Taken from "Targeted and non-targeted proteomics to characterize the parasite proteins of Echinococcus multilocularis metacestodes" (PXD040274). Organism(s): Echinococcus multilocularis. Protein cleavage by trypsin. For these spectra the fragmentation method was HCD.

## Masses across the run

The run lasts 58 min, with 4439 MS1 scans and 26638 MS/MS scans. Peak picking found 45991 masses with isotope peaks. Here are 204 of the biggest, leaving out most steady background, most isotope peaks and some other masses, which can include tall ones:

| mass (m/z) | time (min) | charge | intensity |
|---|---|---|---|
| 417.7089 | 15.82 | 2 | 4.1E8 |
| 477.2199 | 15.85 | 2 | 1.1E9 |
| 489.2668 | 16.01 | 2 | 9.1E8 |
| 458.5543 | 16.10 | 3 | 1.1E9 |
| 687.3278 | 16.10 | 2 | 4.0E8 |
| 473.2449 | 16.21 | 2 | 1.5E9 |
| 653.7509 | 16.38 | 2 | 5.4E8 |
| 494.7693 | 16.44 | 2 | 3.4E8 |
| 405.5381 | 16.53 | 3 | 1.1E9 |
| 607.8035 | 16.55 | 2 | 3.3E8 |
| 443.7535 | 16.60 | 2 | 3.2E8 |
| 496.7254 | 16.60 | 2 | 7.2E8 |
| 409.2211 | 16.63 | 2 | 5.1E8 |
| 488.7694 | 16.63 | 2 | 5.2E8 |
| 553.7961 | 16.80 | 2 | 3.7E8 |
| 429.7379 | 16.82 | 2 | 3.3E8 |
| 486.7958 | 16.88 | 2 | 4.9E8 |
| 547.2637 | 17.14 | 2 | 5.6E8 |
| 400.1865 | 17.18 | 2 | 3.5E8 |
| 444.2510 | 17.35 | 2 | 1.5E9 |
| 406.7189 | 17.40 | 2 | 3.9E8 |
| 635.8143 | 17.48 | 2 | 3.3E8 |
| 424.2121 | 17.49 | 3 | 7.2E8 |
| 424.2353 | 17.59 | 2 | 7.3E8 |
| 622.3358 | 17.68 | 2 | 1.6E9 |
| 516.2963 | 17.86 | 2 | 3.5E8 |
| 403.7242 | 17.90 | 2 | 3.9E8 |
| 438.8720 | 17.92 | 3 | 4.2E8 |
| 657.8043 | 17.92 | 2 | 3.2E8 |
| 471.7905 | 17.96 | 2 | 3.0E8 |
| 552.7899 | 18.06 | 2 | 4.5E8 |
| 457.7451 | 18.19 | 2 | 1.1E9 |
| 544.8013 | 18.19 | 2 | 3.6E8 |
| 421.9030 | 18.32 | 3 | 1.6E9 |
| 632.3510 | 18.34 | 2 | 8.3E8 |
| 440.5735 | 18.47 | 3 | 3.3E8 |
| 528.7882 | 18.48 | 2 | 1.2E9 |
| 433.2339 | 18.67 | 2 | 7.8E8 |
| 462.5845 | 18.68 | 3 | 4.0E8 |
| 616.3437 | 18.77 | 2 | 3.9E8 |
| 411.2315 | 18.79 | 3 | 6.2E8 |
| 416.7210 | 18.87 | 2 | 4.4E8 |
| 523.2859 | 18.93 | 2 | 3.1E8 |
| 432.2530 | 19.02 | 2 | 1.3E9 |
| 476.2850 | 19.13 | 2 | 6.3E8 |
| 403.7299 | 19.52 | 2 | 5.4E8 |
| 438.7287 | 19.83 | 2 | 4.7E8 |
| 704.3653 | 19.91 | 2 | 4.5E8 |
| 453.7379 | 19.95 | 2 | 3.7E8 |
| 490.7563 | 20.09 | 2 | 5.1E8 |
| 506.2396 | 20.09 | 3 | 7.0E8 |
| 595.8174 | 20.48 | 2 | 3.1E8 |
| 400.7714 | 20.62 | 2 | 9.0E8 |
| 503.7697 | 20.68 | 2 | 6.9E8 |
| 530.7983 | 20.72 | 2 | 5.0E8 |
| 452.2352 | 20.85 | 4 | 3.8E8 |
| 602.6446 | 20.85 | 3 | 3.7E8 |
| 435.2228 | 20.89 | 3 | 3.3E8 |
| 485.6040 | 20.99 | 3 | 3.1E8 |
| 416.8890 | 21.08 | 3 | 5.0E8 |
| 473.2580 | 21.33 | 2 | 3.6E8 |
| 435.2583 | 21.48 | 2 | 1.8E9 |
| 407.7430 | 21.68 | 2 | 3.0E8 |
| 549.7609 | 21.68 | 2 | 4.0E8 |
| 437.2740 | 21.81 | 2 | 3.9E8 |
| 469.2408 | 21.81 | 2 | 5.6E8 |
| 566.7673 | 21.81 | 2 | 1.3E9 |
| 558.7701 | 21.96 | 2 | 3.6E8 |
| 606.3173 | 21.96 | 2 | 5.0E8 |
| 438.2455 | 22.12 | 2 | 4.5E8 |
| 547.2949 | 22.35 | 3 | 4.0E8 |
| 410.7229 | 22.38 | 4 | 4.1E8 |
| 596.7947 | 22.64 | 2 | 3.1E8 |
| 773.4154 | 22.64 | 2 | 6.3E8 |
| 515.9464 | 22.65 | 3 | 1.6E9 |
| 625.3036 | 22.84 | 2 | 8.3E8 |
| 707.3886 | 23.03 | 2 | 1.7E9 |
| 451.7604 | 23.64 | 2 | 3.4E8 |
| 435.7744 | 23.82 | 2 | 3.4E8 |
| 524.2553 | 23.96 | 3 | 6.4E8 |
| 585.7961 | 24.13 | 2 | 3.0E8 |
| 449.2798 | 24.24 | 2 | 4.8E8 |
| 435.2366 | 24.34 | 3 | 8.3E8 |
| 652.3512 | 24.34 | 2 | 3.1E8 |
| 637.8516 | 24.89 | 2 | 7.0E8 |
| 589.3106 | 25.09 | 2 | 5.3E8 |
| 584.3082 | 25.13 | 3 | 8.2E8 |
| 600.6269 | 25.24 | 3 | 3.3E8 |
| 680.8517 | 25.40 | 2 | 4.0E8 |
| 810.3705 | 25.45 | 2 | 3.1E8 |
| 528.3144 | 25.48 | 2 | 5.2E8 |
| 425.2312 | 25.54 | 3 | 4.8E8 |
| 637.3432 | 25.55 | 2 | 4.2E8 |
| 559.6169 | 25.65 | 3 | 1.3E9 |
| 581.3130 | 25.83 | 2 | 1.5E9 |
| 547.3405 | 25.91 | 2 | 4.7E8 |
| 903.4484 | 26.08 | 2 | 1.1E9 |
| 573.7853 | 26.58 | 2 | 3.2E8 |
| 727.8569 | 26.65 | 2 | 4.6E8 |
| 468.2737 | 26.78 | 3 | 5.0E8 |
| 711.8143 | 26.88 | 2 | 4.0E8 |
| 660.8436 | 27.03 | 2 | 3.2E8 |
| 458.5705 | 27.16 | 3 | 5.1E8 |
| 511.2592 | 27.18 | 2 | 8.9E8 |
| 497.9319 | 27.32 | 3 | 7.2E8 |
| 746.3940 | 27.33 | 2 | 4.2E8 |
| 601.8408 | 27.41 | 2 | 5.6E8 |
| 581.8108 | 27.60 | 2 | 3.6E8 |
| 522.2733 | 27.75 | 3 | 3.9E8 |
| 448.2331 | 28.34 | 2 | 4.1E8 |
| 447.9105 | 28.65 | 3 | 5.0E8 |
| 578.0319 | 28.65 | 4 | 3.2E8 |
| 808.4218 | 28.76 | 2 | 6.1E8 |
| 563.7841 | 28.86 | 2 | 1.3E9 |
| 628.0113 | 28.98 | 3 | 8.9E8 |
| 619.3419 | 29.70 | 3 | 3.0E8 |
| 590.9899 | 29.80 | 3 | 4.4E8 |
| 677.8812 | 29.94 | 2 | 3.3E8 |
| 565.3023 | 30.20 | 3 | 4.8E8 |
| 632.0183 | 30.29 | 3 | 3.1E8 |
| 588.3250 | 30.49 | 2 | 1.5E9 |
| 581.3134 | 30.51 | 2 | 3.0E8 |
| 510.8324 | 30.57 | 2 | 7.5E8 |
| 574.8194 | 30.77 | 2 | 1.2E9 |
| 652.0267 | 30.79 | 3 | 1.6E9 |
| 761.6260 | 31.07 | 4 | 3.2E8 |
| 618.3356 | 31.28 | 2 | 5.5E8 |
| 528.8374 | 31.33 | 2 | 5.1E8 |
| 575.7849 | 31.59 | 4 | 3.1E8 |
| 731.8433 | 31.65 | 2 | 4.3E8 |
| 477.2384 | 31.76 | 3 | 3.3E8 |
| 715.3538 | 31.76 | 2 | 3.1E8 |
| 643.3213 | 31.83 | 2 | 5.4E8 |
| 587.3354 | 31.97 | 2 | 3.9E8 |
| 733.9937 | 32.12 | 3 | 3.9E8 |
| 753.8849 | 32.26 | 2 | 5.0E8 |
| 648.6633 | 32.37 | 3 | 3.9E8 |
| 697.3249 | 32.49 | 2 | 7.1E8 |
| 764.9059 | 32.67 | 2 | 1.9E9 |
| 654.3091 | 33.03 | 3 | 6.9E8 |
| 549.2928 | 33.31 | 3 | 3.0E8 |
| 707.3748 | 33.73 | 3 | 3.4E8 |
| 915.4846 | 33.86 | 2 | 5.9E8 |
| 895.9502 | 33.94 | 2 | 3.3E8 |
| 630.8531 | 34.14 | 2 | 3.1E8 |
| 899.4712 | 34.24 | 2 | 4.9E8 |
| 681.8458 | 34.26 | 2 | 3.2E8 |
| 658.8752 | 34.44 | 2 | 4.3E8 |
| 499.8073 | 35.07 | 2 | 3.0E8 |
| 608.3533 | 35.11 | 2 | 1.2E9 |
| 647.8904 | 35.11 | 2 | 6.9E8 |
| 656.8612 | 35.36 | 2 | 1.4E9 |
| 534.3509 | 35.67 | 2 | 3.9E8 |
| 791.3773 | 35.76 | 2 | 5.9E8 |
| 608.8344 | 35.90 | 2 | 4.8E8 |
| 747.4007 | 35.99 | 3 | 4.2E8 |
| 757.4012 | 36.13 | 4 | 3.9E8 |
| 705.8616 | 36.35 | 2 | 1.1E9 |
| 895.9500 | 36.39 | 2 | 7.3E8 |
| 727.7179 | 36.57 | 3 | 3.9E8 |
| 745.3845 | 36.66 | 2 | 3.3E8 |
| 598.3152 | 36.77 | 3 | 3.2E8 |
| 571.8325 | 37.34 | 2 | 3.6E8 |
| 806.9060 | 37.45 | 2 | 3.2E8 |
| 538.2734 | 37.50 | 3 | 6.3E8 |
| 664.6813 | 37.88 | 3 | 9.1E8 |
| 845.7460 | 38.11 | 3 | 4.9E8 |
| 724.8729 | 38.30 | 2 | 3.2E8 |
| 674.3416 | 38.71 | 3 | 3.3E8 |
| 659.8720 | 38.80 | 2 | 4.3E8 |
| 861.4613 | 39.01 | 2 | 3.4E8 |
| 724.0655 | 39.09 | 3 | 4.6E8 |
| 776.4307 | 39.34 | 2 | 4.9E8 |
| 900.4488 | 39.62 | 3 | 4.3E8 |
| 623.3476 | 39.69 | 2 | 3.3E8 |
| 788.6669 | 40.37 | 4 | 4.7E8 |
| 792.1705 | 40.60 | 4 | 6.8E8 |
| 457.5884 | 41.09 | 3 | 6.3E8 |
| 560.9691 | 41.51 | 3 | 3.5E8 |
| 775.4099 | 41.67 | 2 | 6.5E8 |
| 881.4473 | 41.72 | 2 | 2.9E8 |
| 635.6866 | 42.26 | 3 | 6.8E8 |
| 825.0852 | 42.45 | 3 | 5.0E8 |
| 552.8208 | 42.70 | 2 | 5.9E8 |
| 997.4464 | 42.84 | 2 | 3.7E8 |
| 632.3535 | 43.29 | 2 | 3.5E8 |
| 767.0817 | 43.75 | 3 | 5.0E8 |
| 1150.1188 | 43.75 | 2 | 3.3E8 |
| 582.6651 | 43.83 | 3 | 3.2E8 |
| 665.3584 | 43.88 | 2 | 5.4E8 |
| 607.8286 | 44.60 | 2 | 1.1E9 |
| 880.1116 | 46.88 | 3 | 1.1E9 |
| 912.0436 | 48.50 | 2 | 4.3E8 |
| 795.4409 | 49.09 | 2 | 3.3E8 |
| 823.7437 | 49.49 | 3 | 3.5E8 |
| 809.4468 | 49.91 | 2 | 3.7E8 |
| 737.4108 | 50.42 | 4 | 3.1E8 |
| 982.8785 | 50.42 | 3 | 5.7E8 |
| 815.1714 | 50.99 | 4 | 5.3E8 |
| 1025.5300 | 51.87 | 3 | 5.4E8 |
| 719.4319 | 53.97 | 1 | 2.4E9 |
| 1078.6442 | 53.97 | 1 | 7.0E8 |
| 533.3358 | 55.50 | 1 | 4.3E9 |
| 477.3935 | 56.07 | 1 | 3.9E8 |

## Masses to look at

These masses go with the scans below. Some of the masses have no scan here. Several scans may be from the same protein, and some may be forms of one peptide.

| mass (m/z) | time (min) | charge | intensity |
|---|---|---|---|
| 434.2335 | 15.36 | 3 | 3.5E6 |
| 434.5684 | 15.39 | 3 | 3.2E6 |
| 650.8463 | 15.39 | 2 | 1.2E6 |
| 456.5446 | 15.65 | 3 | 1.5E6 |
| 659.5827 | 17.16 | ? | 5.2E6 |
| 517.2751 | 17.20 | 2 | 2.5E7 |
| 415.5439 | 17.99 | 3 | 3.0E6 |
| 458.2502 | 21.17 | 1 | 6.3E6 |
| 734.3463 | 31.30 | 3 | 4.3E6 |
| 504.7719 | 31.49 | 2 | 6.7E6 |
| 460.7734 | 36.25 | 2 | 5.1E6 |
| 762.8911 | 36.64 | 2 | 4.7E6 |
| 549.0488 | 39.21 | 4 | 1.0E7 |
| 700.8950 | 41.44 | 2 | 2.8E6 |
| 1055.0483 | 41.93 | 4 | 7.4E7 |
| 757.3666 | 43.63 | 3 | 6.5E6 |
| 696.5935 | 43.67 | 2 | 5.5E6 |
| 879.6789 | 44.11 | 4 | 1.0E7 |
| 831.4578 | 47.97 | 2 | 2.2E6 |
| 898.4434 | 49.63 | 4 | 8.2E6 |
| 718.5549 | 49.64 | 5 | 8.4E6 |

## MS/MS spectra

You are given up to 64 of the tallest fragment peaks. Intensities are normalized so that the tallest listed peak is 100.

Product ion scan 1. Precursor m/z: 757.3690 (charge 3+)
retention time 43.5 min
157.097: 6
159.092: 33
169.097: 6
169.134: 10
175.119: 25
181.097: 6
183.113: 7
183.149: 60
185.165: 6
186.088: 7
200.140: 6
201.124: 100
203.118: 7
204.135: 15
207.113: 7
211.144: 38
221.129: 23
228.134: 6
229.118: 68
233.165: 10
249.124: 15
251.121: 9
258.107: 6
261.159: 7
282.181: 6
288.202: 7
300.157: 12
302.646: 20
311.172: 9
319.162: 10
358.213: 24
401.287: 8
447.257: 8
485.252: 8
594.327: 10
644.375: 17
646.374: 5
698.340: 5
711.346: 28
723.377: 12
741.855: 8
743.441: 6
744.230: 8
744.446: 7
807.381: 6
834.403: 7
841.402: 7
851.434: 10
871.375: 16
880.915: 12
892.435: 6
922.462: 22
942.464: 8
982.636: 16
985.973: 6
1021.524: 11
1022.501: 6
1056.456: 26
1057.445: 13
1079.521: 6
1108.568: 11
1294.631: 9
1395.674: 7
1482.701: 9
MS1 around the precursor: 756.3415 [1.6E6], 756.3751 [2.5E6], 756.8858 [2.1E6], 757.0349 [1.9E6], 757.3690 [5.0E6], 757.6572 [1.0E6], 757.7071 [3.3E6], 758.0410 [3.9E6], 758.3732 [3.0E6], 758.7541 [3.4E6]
Suggested sequence: DLAPIFMSTGESVAQEFKDGK
How sure: 0.99
Interpreted peaks: {"y2": 204.135, "y3": 319.162, "y4": 447.257, "y5": 594.327, "y6": 723.377, "y7": 851.434, "y8": 922.462, "y9": 1021.524, "y10": 1108.568, "y12": 1294.631, "y13": 1395.674, "y13(2+)": 698.340, "y14": 1482.701, "y14(2+)": 741.855, "y15(2+)": 807.381, "y16(2+)": 880.915, "y18(2+)": 985.973, "b2": 229.118, "b3": 300.157, "y7-17": 834.403, "a2": 201.124, "internal-LAP": 282.181, "internal-PIF": 358.213}

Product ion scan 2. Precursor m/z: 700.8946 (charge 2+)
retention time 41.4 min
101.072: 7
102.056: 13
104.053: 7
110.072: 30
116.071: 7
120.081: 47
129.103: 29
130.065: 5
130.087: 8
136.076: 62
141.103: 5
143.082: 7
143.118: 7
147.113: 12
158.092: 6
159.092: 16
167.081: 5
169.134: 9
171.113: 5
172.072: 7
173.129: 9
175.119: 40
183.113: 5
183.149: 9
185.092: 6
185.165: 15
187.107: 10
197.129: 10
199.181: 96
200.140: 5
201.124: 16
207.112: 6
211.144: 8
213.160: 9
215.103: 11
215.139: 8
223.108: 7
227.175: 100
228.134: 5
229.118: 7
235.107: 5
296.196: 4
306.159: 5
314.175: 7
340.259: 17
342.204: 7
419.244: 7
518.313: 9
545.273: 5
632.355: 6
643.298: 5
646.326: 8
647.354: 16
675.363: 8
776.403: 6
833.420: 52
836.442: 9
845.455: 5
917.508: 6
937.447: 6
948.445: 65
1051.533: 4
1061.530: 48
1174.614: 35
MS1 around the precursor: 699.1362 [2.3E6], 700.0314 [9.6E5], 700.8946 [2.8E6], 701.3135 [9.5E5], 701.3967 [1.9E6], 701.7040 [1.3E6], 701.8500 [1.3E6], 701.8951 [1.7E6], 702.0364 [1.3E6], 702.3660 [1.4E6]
Suggested sequence: ILLLDGEEVLMR
How sure: 0.99
Interpreted peaks: {"y1": 175.119, "y2": 306.159, "y3": 419.244, "y4": 518.313, "y5": 647.354, "y6": 776.403, "y7": 833.420, "y8": 948.445, "y9": 1061.530, "y10": 1174.614, "b2": 227.175, "b3": 340.259, "y1-17": 158.092, "a2": 199.181, "internal-VL-28": 185.165, "internal-LD-28": 201.124, "internal-VL": 213.160, "internal-LD": 229.118, "internal-LLD": 342.204, "imm. E": 102.056, "imm. M": 104.053}

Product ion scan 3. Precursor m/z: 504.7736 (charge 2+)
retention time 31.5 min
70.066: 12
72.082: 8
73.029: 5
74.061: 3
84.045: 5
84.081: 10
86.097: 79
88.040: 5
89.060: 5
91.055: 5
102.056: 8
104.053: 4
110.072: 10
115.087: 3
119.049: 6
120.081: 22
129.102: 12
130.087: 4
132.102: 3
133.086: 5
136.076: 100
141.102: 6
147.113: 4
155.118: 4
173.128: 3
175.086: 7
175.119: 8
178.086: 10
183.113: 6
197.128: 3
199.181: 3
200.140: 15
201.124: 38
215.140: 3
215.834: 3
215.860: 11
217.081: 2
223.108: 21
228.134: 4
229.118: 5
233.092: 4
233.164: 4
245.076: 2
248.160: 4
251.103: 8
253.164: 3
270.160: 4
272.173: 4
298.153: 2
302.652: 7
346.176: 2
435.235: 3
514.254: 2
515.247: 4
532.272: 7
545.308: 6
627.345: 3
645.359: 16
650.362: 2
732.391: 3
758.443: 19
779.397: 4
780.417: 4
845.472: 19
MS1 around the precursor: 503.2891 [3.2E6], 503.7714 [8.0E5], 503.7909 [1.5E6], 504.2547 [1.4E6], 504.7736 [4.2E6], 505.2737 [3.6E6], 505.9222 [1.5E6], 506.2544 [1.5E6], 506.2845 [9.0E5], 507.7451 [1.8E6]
Suggested sequence: YSLLRDEL
How sure: 0.99
Interpreted peaks: {"y1": 132.102, "y4": 532.272, "y5": 645.359, "y6": 758.443, "y7": 845.472, "b2": 251.103, "y4-17": 515.247, "y5-18": 627.345, "b2-18": 233.092, "b3-18": 346.176, "a2": 223.108, "internal-SL-28": 173.128, "internal-SL-18": 183.113, "internal-SL": 201.124, "internal-DE-28": 217.081, "internal-DE": 245.076, "imm. E-18": 84.045, "imm. L/I": 86.097, "imm. D": 88.040, "imm. E": 102.056, "imm. Y": 136.076}

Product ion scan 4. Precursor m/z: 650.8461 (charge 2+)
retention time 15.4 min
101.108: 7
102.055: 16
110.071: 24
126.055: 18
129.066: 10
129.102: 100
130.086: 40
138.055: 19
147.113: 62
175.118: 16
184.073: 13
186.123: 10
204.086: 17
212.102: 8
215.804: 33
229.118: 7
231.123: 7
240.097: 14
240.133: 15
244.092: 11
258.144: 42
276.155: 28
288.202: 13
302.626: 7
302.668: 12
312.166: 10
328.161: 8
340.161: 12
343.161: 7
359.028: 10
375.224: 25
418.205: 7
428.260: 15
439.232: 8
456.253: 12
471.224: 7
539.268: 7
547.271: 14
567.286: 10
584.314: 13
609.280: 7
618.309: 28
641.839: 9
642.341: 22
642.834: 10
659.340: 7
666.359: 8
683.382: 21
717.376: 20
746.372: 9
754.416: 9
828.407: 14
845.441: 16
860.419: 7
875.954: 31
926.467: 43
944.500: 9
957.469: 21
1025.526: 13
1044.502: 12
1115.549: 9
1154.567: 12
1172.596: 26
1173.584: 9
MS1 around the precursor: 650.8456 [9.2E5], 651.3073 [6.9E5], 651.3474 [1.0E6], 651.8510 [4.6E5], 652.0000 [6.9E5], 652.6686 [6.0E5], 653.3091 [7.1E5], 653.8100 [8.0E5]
Suggested sequence: KGGNVQVAGDVEK
How sure: 0.99
Interpreted peaks: {"y1": 147.113, "y2": 276.155, "y3": 375.224, "y5": 547.271, "y6": 618.309, "y7": 717.376, "y8": 845.441, "y9": 944.500, "y12": 1172.596, "b2": 186.123, "b5": 456.253, "b6": 584.314, "b7": 683.382, "b8": 754.416, "b10": 926.467, "b11": 1025.526, "b12": 1154.567, "y1-18": 129.102, "y1-17": 130.086, "y2-18": 258.144, "y8-17": 828.407, "b4-17": 340.161, "b5-17": 439.232, "b6-17": 567.286, "b7-17": 666.359, "a1": 101.108, "a5": 428.260, "p-18(2+)": 641.839, "internal-AG": 129.066, "internal-VE": 229.118, "internal-AGD": 244.092, "internal-GGNV": 328.161, "internal-VAGD": 343.161, "imm. E": 102.055}

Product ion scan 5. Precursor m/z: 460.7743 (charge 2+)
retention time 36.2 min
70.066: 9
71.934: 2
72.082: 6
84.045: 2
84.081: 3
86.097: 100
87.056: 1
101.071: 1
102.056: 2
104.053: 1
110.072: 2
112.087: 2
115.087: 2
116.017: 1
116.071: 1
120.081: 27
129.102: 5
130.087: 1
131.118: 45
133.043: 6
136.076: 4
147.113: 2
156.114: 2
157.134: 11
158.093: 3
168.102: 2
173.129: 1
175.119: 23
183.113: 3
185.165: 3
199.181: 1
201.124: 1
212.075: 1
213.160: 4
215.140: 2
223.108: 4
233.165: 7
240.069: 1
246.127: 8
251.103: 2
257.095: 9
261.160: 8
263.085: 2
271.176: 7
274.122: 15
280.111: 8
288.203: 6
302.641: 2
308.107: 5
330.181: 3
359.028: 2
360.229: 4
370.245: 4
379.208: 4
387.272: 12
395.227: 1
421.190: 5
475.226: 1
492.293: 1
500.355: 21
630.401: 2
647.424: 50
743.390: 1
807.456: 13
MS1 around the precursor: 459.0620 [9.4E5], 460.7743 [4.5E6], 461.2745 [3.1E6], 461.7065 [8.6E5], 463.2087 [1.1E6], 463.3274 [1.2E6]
Suggested sequence: LC[+57.0215]FIVLR
How sure: 0.99
Interpreted peaks: {"y1": 175.119, "y2": 288.203, "y3": 387.272, "y4": 500.355, "y5": 647.424, "y6": 807.456, "b2": 274.122, "b3": 421.190, "y1-17": 158.093, "y2-17": 271.176, "y3-17": 370.245, "y5-17": 630.401, "a2": 246.127, "internal-IV-28": 185.165, "internal-IV": 213.160, "internal-FI-28": 233.165, "internal-FI": 261.160, "internal-C[+57.0215]F-28": 280.111, "internal-C[+57.0215]F": 308.107, "internal-FIV": 360.229, "imm. V": 72.082, "imm. L/I": 86.097, "imm. R-17": 112.087, "imm. F": 120.081, "imm. C(cam)": 133.043}

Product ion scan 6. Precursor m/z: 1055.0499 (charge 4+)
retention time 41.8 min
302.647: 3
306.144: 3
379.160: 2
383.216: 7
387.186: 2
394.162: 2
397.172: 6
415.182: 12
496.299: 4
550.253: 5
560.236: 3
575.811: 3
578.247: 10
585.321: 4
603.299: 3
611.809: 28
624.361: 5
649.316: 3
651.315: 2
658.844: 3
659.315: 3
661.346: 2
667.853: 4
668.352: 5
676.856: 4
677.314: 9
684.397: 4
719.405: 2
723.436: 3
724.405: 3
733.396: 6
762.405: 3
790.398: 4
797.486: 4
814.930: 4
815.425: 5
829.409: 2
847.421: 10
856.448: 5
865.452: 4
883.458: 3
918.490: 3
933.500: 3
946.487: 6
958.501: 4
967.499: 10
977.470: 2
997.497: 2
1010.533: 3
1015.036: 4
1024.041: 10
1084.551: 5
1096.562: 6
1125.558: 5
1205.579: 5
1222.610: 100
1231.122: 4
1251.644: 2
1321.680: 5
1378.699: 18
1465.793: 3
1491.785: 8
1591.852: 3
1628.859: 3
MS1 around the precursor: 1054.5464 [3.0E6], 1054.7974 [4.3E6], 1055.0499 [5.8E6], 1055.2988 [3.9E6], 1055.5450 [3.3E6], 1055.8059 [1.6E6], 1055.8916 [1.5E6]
Suggested sequence: none found

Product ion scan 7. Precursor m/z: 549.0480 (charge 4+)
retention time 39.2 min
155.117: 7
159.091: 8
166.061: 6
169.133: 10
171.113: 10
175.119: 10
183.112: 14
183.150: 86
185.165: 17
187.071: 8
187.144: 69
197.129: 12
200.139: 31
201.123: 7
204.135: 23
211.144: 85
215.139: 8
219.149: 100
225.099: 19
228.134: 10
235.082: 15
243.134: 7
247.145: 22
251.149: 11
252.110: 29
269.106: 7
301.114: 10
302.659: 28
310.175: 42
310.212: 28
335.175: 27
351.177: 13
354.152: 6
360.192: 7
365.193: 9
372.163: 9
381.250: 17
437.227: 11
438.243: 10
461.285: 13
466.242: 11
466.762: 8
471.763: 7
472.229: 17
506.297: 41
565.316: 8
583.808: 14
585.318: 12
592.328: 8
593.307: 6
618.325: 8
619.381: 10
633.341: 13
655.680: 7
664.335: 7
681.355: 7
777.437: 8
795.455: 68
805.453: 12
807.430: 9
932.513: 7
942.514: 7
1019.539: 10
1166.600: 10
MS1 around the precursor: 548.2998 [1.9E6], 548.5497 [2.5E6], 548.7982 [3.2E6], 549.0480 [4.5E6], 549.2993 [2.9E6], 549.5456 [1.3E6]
Suggested sequence: FVPLVANGEVFSHPLLHMGK selected as M+1
How sure: 0.95
Close rivals: FVPLVAN[+0.9840]GEVFSHPLLHMGK, probability 0.05
A deamidated peptide is hard to tell from a heavier isotope of the unmodified one.
Interpreted peaks (top candidate): {"y2": 204.135, "y3": 335.175, "y4": 472.229, "y5": 585.318, "y7": 795.455, "y8": 932.513, "y8(2+)": 466.762, "y9": 1019.539, "y10": 1166.600, "y10(2+)": 583.808, "y11(2+)": 633.341, "b2": 247.145, "a2": 219.149, "internal-NGE": 301.114, "internal-VPL": 310.212, "internal-PLVA": 381.250, "internal-HPLL": 461.285, "internal-PLLHM": 592.328}

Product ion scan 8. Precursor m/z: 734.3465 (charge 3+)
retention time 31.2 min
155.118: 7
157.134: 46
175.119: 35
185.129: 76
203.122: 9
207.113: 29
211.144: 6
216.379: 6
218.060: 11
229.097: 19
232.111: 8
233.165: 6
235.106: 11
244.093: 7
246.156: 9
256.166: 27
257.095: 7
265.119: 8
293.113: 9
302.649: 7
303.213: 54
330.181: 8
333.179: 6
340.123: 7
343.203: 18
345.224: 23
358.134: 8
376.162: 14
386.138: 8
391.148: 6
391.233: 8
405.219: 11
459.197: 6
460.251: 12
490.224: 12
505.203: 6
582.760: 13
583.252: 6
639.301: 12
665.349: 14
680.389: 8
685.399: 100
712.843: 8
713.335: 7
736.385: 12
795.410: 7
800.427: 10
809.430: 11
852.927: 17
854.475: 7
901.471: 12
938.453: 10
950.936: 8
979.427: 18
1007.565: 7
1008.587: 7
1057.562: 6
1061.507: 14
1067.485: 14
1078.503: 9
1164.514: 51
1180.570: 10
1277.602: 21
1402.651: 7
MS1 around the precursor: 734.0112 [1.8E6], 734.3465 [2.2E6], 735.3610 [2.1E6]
Suggested sequence: not identified

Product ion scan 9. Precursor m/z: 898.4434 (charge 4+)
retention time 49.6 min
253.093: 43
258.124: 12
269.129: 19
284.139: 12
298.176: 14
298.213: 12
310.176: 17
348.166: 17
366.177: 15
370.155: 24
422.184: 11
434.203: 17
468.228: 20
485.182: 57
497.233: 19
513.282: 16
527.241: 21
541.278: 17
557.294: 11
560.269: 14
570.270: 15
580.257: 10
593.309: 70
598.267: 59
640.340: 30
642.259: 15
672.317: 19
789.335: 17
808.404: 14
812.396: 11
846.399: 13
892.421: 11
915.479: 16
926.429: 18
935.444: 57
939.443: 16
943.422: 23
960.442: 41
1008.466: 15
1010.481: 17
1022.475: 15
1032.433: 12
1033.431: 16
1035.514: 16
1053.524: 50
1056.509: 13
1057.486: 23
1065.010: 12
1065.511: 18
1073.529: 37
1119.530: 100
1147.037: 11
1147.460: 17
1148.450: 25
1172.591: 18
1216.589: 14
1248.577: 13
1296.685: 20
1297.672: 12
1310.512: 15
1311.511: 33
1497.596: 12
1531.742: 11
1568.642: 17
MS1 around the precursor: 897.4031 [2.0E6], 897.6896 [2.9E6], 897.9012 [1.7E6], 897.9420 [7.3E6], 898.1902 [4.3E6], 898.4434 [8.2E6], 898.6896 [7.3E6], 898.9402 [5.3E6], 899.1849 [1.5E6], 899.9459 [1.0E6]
Suggested sequence: TMHDLPLMAIDSFQHMFLYPGNLDEALKDPK selected as M+3
How sure: 0.90
Interpreted peaks: {"y8": 915.479, "y12": 1296.685, "y28(3+)": 1073.529, "b3": 370.155, "b4": 485.182, "b5": 598.267, "b6(2+)": 348.166, "b7": 808.404, "b8": 939.443, "b9": 1010.481, "b17(2+)": 1008.466, "b18(2+)": 1065.010, "b5-18": 580.257, "a5": 570.270, "internal-HDL": 366.177, "internal-PGNLD": 497.233, "b18(2+)+i": 1065.511}
Probably co-isolated: VGYNPDTVNIVPISGWVGDNMLEPSPNMPWYK/4 at m/z 898.18, with y2 310.176, b4 434.203, y4 593.309, b8 846.399, y7 935.444, b9 960.442, y8 1022.475, y9 1119.530, b11 1172.591, y10 1248.577

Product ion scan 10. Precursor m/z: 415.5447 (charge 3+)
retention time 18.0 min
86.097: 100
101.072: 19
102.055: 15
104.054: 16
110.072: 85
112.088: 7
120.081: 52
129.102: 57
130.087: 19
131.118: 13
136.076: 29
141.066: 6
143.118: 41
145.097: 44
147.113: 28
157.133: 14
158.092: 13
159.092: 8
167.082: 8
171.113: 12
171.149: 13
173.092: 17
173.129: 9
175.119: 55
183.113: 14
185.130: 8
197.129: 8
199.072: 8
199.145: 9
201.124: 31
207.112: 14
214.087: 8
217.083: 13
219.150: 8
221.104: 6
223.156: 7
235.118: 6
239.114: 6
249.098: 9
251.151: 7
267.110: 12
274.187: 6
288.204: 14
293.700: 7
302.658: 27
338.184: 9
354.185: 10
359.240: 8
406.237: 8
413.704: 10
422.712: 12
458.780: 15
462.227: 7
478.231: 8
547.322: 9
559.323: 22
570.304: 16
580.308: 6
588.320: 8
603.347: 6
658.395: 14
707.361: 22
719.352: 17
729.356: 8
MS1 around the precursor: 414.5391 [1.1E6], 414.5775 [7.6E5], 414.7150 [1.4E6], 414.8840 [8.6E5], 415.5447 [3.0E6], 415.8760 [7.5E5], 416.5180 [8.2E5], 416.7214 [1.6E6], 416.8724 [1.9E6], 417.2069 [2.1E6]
Suggested sequence: TAVEHHTFFR
How sure: 0.99
Interpreted peaks: {"y1": 175.119, "y4": 570.304, "y5": 707.361, "y5(2+)": 354.185, "y6(2+)": 422.712, "b2": 173.092, "b8(2+)": 462.227, "y1-17": 158.092, "y7-18(2+)": 478.231, "a2": 145.097, "imm. E": 102.055, "imm. H": 110.072, "imm. R-17": 112.088, "imm. F": 120.081}

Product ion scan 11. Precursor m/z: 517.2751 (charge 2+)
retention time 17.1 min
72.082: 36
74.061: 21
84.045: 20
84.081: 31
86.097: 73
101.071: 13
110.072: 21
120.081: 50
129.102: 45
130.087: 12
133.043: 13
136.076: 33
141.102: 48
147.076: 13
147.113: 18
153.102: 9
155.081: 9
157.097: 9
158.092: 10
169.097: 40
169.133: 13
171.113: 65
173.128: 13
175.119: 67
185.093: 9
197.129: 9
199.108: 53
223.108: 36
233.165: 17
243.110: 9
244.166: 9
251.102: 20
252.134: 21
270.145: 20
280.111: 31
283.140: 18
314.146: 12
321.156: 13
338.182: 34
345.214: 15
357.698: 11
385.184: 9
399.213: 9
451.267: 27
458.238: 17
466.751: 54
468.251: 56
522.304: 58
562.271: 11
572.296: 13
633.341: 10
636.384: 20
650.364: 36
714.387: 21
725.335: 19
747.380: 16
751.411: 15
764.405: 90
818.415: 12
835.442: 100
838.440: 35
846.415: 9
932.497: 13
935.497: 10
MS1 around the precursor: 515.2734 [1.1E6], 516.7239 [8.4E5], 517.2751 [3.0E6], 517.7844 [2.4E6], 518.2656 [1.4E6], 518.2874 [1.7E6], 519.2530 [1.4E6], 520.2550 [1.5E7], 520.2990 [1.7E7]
Suggested sequence: TPANQAIYR
How sure: 0.99
Interpreted peaks: {"y1": 175.119, "y2": 338.182, "y3": 451.267, "y4": 522.304, "y5": 650.364, "y6": 764.405, "y7": 835.442, "y8": 932.497, "y8(2+)": 466.751, "b2": 199.108, "b3": 270.145, "y1-17": 158.092, "y2-17": 321.156, "y5-17": 633.341, "y6-17": 747.380, "y7-17": 818.415, "y8-17(2+)": 458.238, "b3-18": 252.134, "a1": 74.061, "a2": 171.113, "internal-PA-28": 141.102, "internal-PA": 169.097, "internal-NQ": 243.110, "internal-PAN": 283.140, "internal-ANQ": 314.146, "internal-ANQA": 385.184, "imm. Q-17": 84.045, "imm. L/I": 86.097, "imm. Q": 101.071, "imm. Y": 136.076}
Probably co-isolated: VPSDGYLRK/2 at m/z 517.79, with y1 147.113, b2 197.129, y5 636.384, y6 751.411, y7 838.440, y8 935.497

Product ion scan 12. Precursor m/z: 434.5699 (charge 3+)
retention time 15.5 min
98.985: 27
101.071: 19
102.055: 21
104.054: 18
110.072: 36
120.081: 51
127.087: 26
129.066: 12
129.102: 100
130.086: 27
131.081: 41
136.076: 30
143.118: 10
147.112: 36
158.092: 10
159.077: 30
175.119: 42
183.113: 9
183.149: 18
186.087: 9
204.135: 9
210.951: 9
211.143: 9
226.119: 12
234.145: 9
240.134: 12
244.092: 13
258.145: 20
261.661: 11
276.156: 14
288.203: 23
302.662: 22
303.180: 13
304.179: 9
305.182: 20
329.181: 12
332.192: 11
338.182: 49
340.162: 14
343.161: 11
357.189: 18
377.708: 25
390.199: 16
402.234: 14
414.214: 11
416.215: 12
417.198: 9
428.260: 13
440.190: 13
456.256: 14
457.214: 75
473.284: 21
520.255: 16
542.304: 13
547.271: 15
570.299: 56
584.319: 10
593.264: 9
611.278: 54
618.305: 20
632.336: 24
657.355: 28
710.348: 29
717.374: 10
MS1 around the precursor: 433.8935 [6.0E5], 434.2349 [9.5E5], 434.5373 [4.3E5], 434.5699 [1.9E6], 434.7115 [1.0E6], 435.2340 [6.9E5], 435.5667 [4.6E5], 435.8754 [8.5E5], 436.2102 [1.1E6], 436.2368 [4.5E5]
Suggested sequence: KGGNVQVAGDVEK selected as M+1
How sure: 0.99
Interpreted peaks: {"y1": 147.112, "y2": 276.156, "y5": 547.271, "y6": 618.305, "y7": 717.374, "b4": 357.189, "b5": 456.256, "b6": 584.319, "b8(2+)": 377.708, "y1-18": 129.102, "y1-17": 130.086, "y2-18": 258.145, "y8-18(2+)": 414.214, "b3-17": 226.119, "b4-17": 340.162, "a5": 428.260, "imm. Q": 101.071, "imm. E": 102.055}

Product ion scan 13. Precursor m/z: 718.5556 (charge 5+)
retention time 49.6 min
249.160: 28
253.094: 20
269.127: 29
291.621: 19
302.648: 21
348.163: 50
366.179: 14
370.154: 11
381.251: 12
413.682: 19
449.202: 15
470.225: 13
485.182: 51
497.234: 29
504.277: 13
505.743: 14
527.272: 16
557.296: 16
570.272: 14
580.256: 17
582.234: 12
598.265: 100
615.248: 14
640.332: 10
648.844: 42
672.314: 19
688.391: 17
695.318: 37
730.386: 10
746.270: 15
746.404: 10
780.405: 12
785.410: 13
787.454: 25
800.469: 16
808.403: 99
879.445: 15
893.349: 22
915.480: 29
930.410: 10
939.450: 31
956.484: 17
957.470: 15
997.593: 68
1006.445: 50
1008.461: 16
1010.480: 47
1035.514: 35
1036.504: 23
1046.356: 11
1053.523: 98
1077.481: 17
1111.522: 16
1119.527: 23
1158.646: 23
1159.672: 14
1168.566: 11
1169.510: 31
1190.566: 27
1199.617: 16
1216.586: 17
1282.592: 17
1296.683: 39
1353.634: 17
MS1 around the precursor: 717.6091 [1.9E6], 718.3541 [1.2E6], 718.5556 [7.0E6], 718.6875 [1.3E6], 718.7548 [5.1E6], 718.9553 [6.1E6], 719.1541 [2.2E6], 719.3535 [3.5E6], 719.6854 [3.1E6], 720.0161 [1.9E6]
Suggested sequence: TMHDLPLMAIDSFQHMFLYPGNLDEALKDPK selected as M+1
How sure: 0.90
Interpreted peaks: {"y8": 915.480, "y11": 1199.617, "y12": 1296.683, "y12(2+)": 648.844, "b3": 370.154, "b4": 485.182, "b5": 598.265, "b6": 695.318, "b6(2+)": 348.163, "b7": 808.403, "b8": 939.450, "b8(2+)": 470.225, "b9": 1010.480, "b9(2+)": 505.743, "b17(2+)": 1008.461, "y12-17(2+)": 640.332, "b5-18": 580.256, "a5": 570.272, "a7": 780.405, "internal-HDL": 366.179, "internal-PGNLD": 497.234}

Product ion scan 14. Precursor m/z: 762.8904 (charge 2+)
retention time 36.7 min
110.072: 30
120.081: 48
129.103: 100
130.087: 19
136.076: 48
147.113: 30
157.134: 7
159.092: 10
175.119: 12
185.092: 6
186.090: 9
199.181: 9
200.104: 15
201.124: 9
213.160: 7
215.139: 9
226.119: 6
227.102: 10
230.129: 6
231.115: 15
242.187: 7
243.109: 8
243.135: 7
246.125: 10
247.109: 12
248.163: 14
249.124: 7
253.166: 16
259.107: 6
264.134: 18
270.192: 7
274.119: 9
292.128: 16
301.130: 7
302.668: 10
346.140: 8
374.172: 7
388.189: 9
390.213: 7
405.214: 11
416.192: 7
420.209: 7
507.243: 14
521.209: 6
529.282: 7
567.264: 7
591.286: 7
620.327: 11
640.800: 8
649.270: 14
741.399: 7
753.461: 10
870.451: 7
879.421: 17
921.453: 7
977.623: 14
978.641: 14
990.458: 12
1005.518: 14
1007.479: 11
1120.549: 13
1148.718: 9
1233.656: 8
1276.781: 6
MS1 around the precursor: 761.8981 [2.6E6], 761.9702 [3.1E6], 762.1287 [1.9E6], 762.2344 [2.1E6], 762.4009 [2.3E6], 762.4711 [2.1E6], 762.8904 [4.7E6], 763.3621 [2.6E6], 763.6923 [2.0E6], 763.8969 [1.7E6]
Suggested sequence: QYLLQC[+57.0215]VLSSGEK
How sure: 0.99
Interpreted peaks: {"y1": 147.113, "y4": 420.209, "y5": 507.243, "y6": 620.327, "y8": 879.421, "y9": 1007.479, "y10": 1120.549, "y11": 1233.656, "b2": 292.128, "b3": 405.214, "y1-18": 129.103, "y1-17": 130.087, "y9-17": 990.458, "b2-18": 274.119, "b3-17": 388.189, "a2": 264.134, "imm. Y": 136.076}

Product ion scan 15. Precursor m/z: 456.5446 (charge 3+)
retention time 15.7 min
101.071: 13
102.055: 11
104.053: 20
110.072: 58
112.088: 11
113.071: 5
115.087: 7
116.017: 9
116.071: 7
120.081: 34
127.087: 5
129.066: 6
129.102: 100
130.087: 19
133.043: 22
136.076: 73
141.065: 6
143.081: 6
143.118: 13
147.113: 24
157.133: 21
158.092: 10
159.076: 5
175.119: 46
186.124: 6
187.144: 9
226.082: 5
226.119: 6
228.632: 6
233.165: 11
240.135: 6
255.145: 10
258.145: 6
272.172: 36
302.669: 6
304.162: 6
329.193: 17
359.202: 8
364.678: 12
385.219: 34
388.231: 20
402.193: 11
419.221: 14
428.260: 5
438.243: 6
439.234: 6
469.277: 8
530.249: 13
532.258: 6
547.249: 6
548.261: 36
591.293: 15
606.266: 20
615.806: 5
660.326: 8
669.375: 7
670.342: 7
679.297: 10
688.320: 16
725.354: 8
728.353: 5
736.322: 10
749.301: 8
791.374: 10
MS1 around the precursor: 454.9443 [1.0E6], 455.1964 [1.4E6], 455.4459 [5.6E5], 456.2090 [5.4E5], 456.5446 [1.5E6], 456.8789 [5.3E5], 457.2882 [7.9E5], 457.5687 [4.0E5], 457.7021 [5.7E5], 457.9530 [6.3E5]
Suggested sequence: KTC[+57.0215]AAC[+57.0215]GYPSPR
How sure: 0.95
Interpreted peaks: {"y1": 175.119, "y2": 272.172, "y3": 359.202, "y4(2+)": 228.632, "b5": 532.258, "b7": 749.301, "y1-17": 158.092, "y2-17": 255.145, "y4-18": 438.243, "y4-17": 439.234, "imm. R-17": 112.088, "imm. C(cam)": 133.043, "imm. Y": 136.076}

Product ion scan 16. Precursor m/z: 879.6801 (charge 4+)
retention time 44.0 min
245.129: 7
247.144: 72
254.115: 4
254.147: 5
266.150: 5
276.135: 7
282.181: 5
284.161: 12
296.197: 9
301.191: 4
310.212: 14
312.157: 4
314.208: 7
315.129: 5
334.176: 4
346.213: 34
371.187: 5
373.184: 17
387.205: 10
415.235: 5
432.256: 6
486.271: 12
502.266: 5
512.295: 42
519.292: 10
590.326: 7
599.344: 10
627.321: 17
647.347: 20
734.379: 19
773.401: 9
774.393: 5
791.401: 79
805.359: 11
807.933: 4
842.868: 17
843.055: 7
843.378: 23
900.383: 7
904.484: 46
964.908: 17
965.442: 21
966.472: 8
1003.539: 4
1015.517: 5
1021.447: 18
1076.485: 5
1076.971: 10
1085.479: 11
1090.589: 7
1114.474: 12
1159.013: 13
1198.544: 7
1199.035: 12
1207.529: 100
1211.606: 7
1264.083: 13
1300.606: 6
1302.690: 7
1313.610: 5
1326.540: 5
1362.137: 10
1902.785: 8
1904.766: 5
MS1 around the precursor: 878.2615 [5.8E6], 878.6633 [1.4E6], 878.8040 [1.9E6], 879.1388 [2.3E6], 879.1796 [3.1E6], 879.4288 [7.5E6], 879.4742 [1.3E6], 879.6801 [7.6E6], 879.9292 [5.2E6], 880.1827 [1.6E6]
Suggested sequence: VFVISASSPVLPFQIEDAMRPDEENDDHLSR selected as M+2
How sure: 0.99
Interpreted peaks: {"y4": 512.295, "y5": 627.321, "y9": 1114.474, "y11": 1326.540, "y14(2+)": 842.868, "y15(2+)": 900.383, "y16(2+)": 964.908, "y17(2+)": 1021.447, "y18(2+)": 1085.479, "y19(2+)": 1159.013, "y20(2+)": 1207.529, "y20(3+)": 805.359, "y21(2+)": 1264.083, "y21(3+)": 843.055, "y22(2+)": 1313.610, "y23(2+)": 1362.137, "b2": 247.144, "b3": 346.213, "y18-17(2+)": 1076.971, "y20-18(2+)": 1198.544, "y20-17(2+)": 1199.035, "internal-PF": 245.129, "internal-SPV-18": 266.150, "internal-FQ": 276.135, "internal-SPV": 284.161, "internal-PVL": 310.212, "internal-PFQ": 373.184, "internal-LPFQ": 486.271}

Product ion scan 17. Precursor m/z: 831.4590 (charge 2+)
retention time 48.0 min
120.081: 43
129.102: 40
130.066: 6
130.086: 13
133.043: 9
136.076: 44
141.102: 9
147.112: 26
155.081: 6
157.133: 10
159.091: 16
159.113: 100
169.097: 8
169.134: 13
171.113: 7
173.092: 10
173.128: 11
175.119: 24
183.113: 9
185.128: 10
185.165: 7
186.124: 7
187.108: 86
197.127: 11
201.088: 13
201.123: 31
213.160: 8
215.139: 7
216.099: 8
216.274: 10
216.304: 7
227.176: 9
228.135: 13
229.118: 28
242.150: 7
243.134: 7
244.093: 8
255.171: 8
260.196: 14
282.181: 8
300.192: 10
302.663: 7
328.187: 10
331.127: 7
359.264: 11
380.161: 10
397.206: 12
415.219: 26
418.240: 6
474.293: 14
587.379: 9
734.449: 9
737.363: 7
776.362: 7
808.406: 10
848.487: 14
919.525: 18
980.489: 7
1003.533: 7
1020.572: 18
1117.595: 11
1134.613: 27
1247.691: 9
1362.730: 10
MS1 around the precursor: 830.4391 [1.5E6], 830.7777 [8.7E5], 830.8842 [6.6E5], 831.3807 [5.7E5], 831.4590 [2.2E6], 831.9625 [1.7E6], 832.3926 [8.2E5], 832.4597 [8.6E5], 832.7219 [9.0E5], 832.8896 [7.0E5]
Suggested sequence: SVLDLNTANFLDVLK
How sure: 0.99
Interpreted peaks: {"y1": 147.112, "y2": 260.196, "y3": 359.264, "y4": 474.293, "y5": 587.379, "y6": 734.449, "y7": 848.487, "y8": 919.525, "y9": 1020.572, "y10": 1134.613, "y11": 1247.691, "y12": 1362.730, "b2": 187.108, "b3": 300.192, "b4": 415.219, "y1-18": 129.102, "y1-17": 130.086, "y9-17": 1003.533, "y10-17": 1117.595, "b2-18": 169.097, "b3-18": 282.181, "b4-18": 397.206, "a2": 159.113, "internal-TA-18": 155.081, "internal-TA": 173.092, "internal-VL-28": 185.165, "internal-LD-28": 201.123, "internal-VL": 213.160, "internal-NT": 216.099, "internal-LN": 228.135, "internal-LD": 229.118, "internal-VLD": 328.187, "imm. F": 120.081}

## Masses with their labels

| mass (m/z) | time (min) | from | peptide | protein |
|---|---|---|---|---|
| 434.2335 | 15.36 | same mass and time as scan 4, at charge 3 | KGGNVQVAGDVEK | Aspartate--tRNA ligase, cytoplasmic (A0A068YAA8) |
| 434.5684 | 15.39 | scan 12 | KGGNVQVAGDVEK selected as M+1 | Aspartate--tRNA ligase, cytoplasmic (A0A068YAA8) |
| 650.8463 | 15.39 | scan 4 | KGGNVQVAGDVEK | Aspartate--tRNA ligase, cytoplasmic (A0A068YAA8) |
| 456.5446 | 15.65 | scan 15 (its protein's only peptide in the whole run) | KTC[+57.0215]AAC[+57.0215]GYPSPR | Ribosomal protein L37 (A0A087W0I6) (rests on one peptide) |
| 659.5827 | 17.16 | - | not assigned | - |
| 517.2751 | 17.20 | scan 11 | TPANQAIYR | Aspartate--tRNA ligase, cytoplasmic (A0A068YAA8) |
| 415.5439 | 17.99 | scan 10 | TAVEHHTFFR | Protein 4.1 (A0A068XYE7) |
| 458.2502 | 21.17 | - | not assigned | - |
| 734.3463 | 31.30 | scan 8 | not assigned | - |
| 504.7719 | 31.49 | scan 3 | YSLLRDEL | Thioredoxin fold (A0A068XW94) |
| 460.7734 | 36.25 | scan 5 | LC[+57.0215]FIVLR | Aspartate--tRNA ligase, cytoplasmic (A0A068YAA8) |
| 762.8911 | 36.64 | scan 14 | QYLLQC[+57.0215]VLSSGEK | Aspartate--tRNA ligase, cytoplasmic (A0A068YAA8) |
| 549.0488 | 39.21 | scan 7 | FVPLVANGEVFSHPLLHMGK selected as M+1 | Thioredoxin fold (A0A068XW94) |
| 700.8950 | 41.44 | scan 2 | ILLLDGEEVLMR | Protein 4.1 (A0A068XYE7) |
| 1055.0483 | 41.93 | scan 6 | not assigned | - |
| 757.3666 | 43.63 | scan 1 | DLAPIFMSTGESVAQEFKDGK | Thioredoxin fold (A0A068XW94) |
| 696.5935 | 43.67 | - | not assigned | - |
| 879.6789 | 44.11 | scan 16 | VFVISASSPVLPFQIEDAMRPDEENDDHLSR selected as M+2 | Aspartate--tRNA ligase, cytoplasmic (A0A068YAA8) |
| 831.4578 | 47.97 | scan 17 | SVLDLNTANFLDVLK | Thioredoxin fold (A0A068XW94) |
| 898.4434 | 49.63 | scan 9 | TMHDLPLMAIDSFQHMFLYPGNLDEALKDPK selected as M+3 | Thioredoxin fold (A0A068XW94) |
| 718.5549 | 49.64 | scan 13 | TMHDLPLMAIDSFQHMFLYPGNLDEALKDPK selected as M+1 | Thioredoxin fold (A0A068XW94) |

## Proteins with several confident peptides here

- Scans 1, 3, 7, 9, 13 and 17: 5 peptides of Thioredoxin fold (EmuJ_000359800, A0A068XW94). These scans cover residues 21-35, 54-74, 292-342 and 406-413 of its 413 residues.
- Scans 2 and 10: 2 peptides of Protein 4.1 (A0A068XYE7). These scans cover residues 182-193 and 451-460 of its 776 residues.
- Scans 4, 5, 11, 12, 14 and 16: 5 peptides of Aspartate--tRNA ligase, cytoplasmic (EmuJ_000777100, A0A068YAA8). These scans cover residues 8-20, 89-95, 98-110, 156-186 and 202-210 of its 514 residues.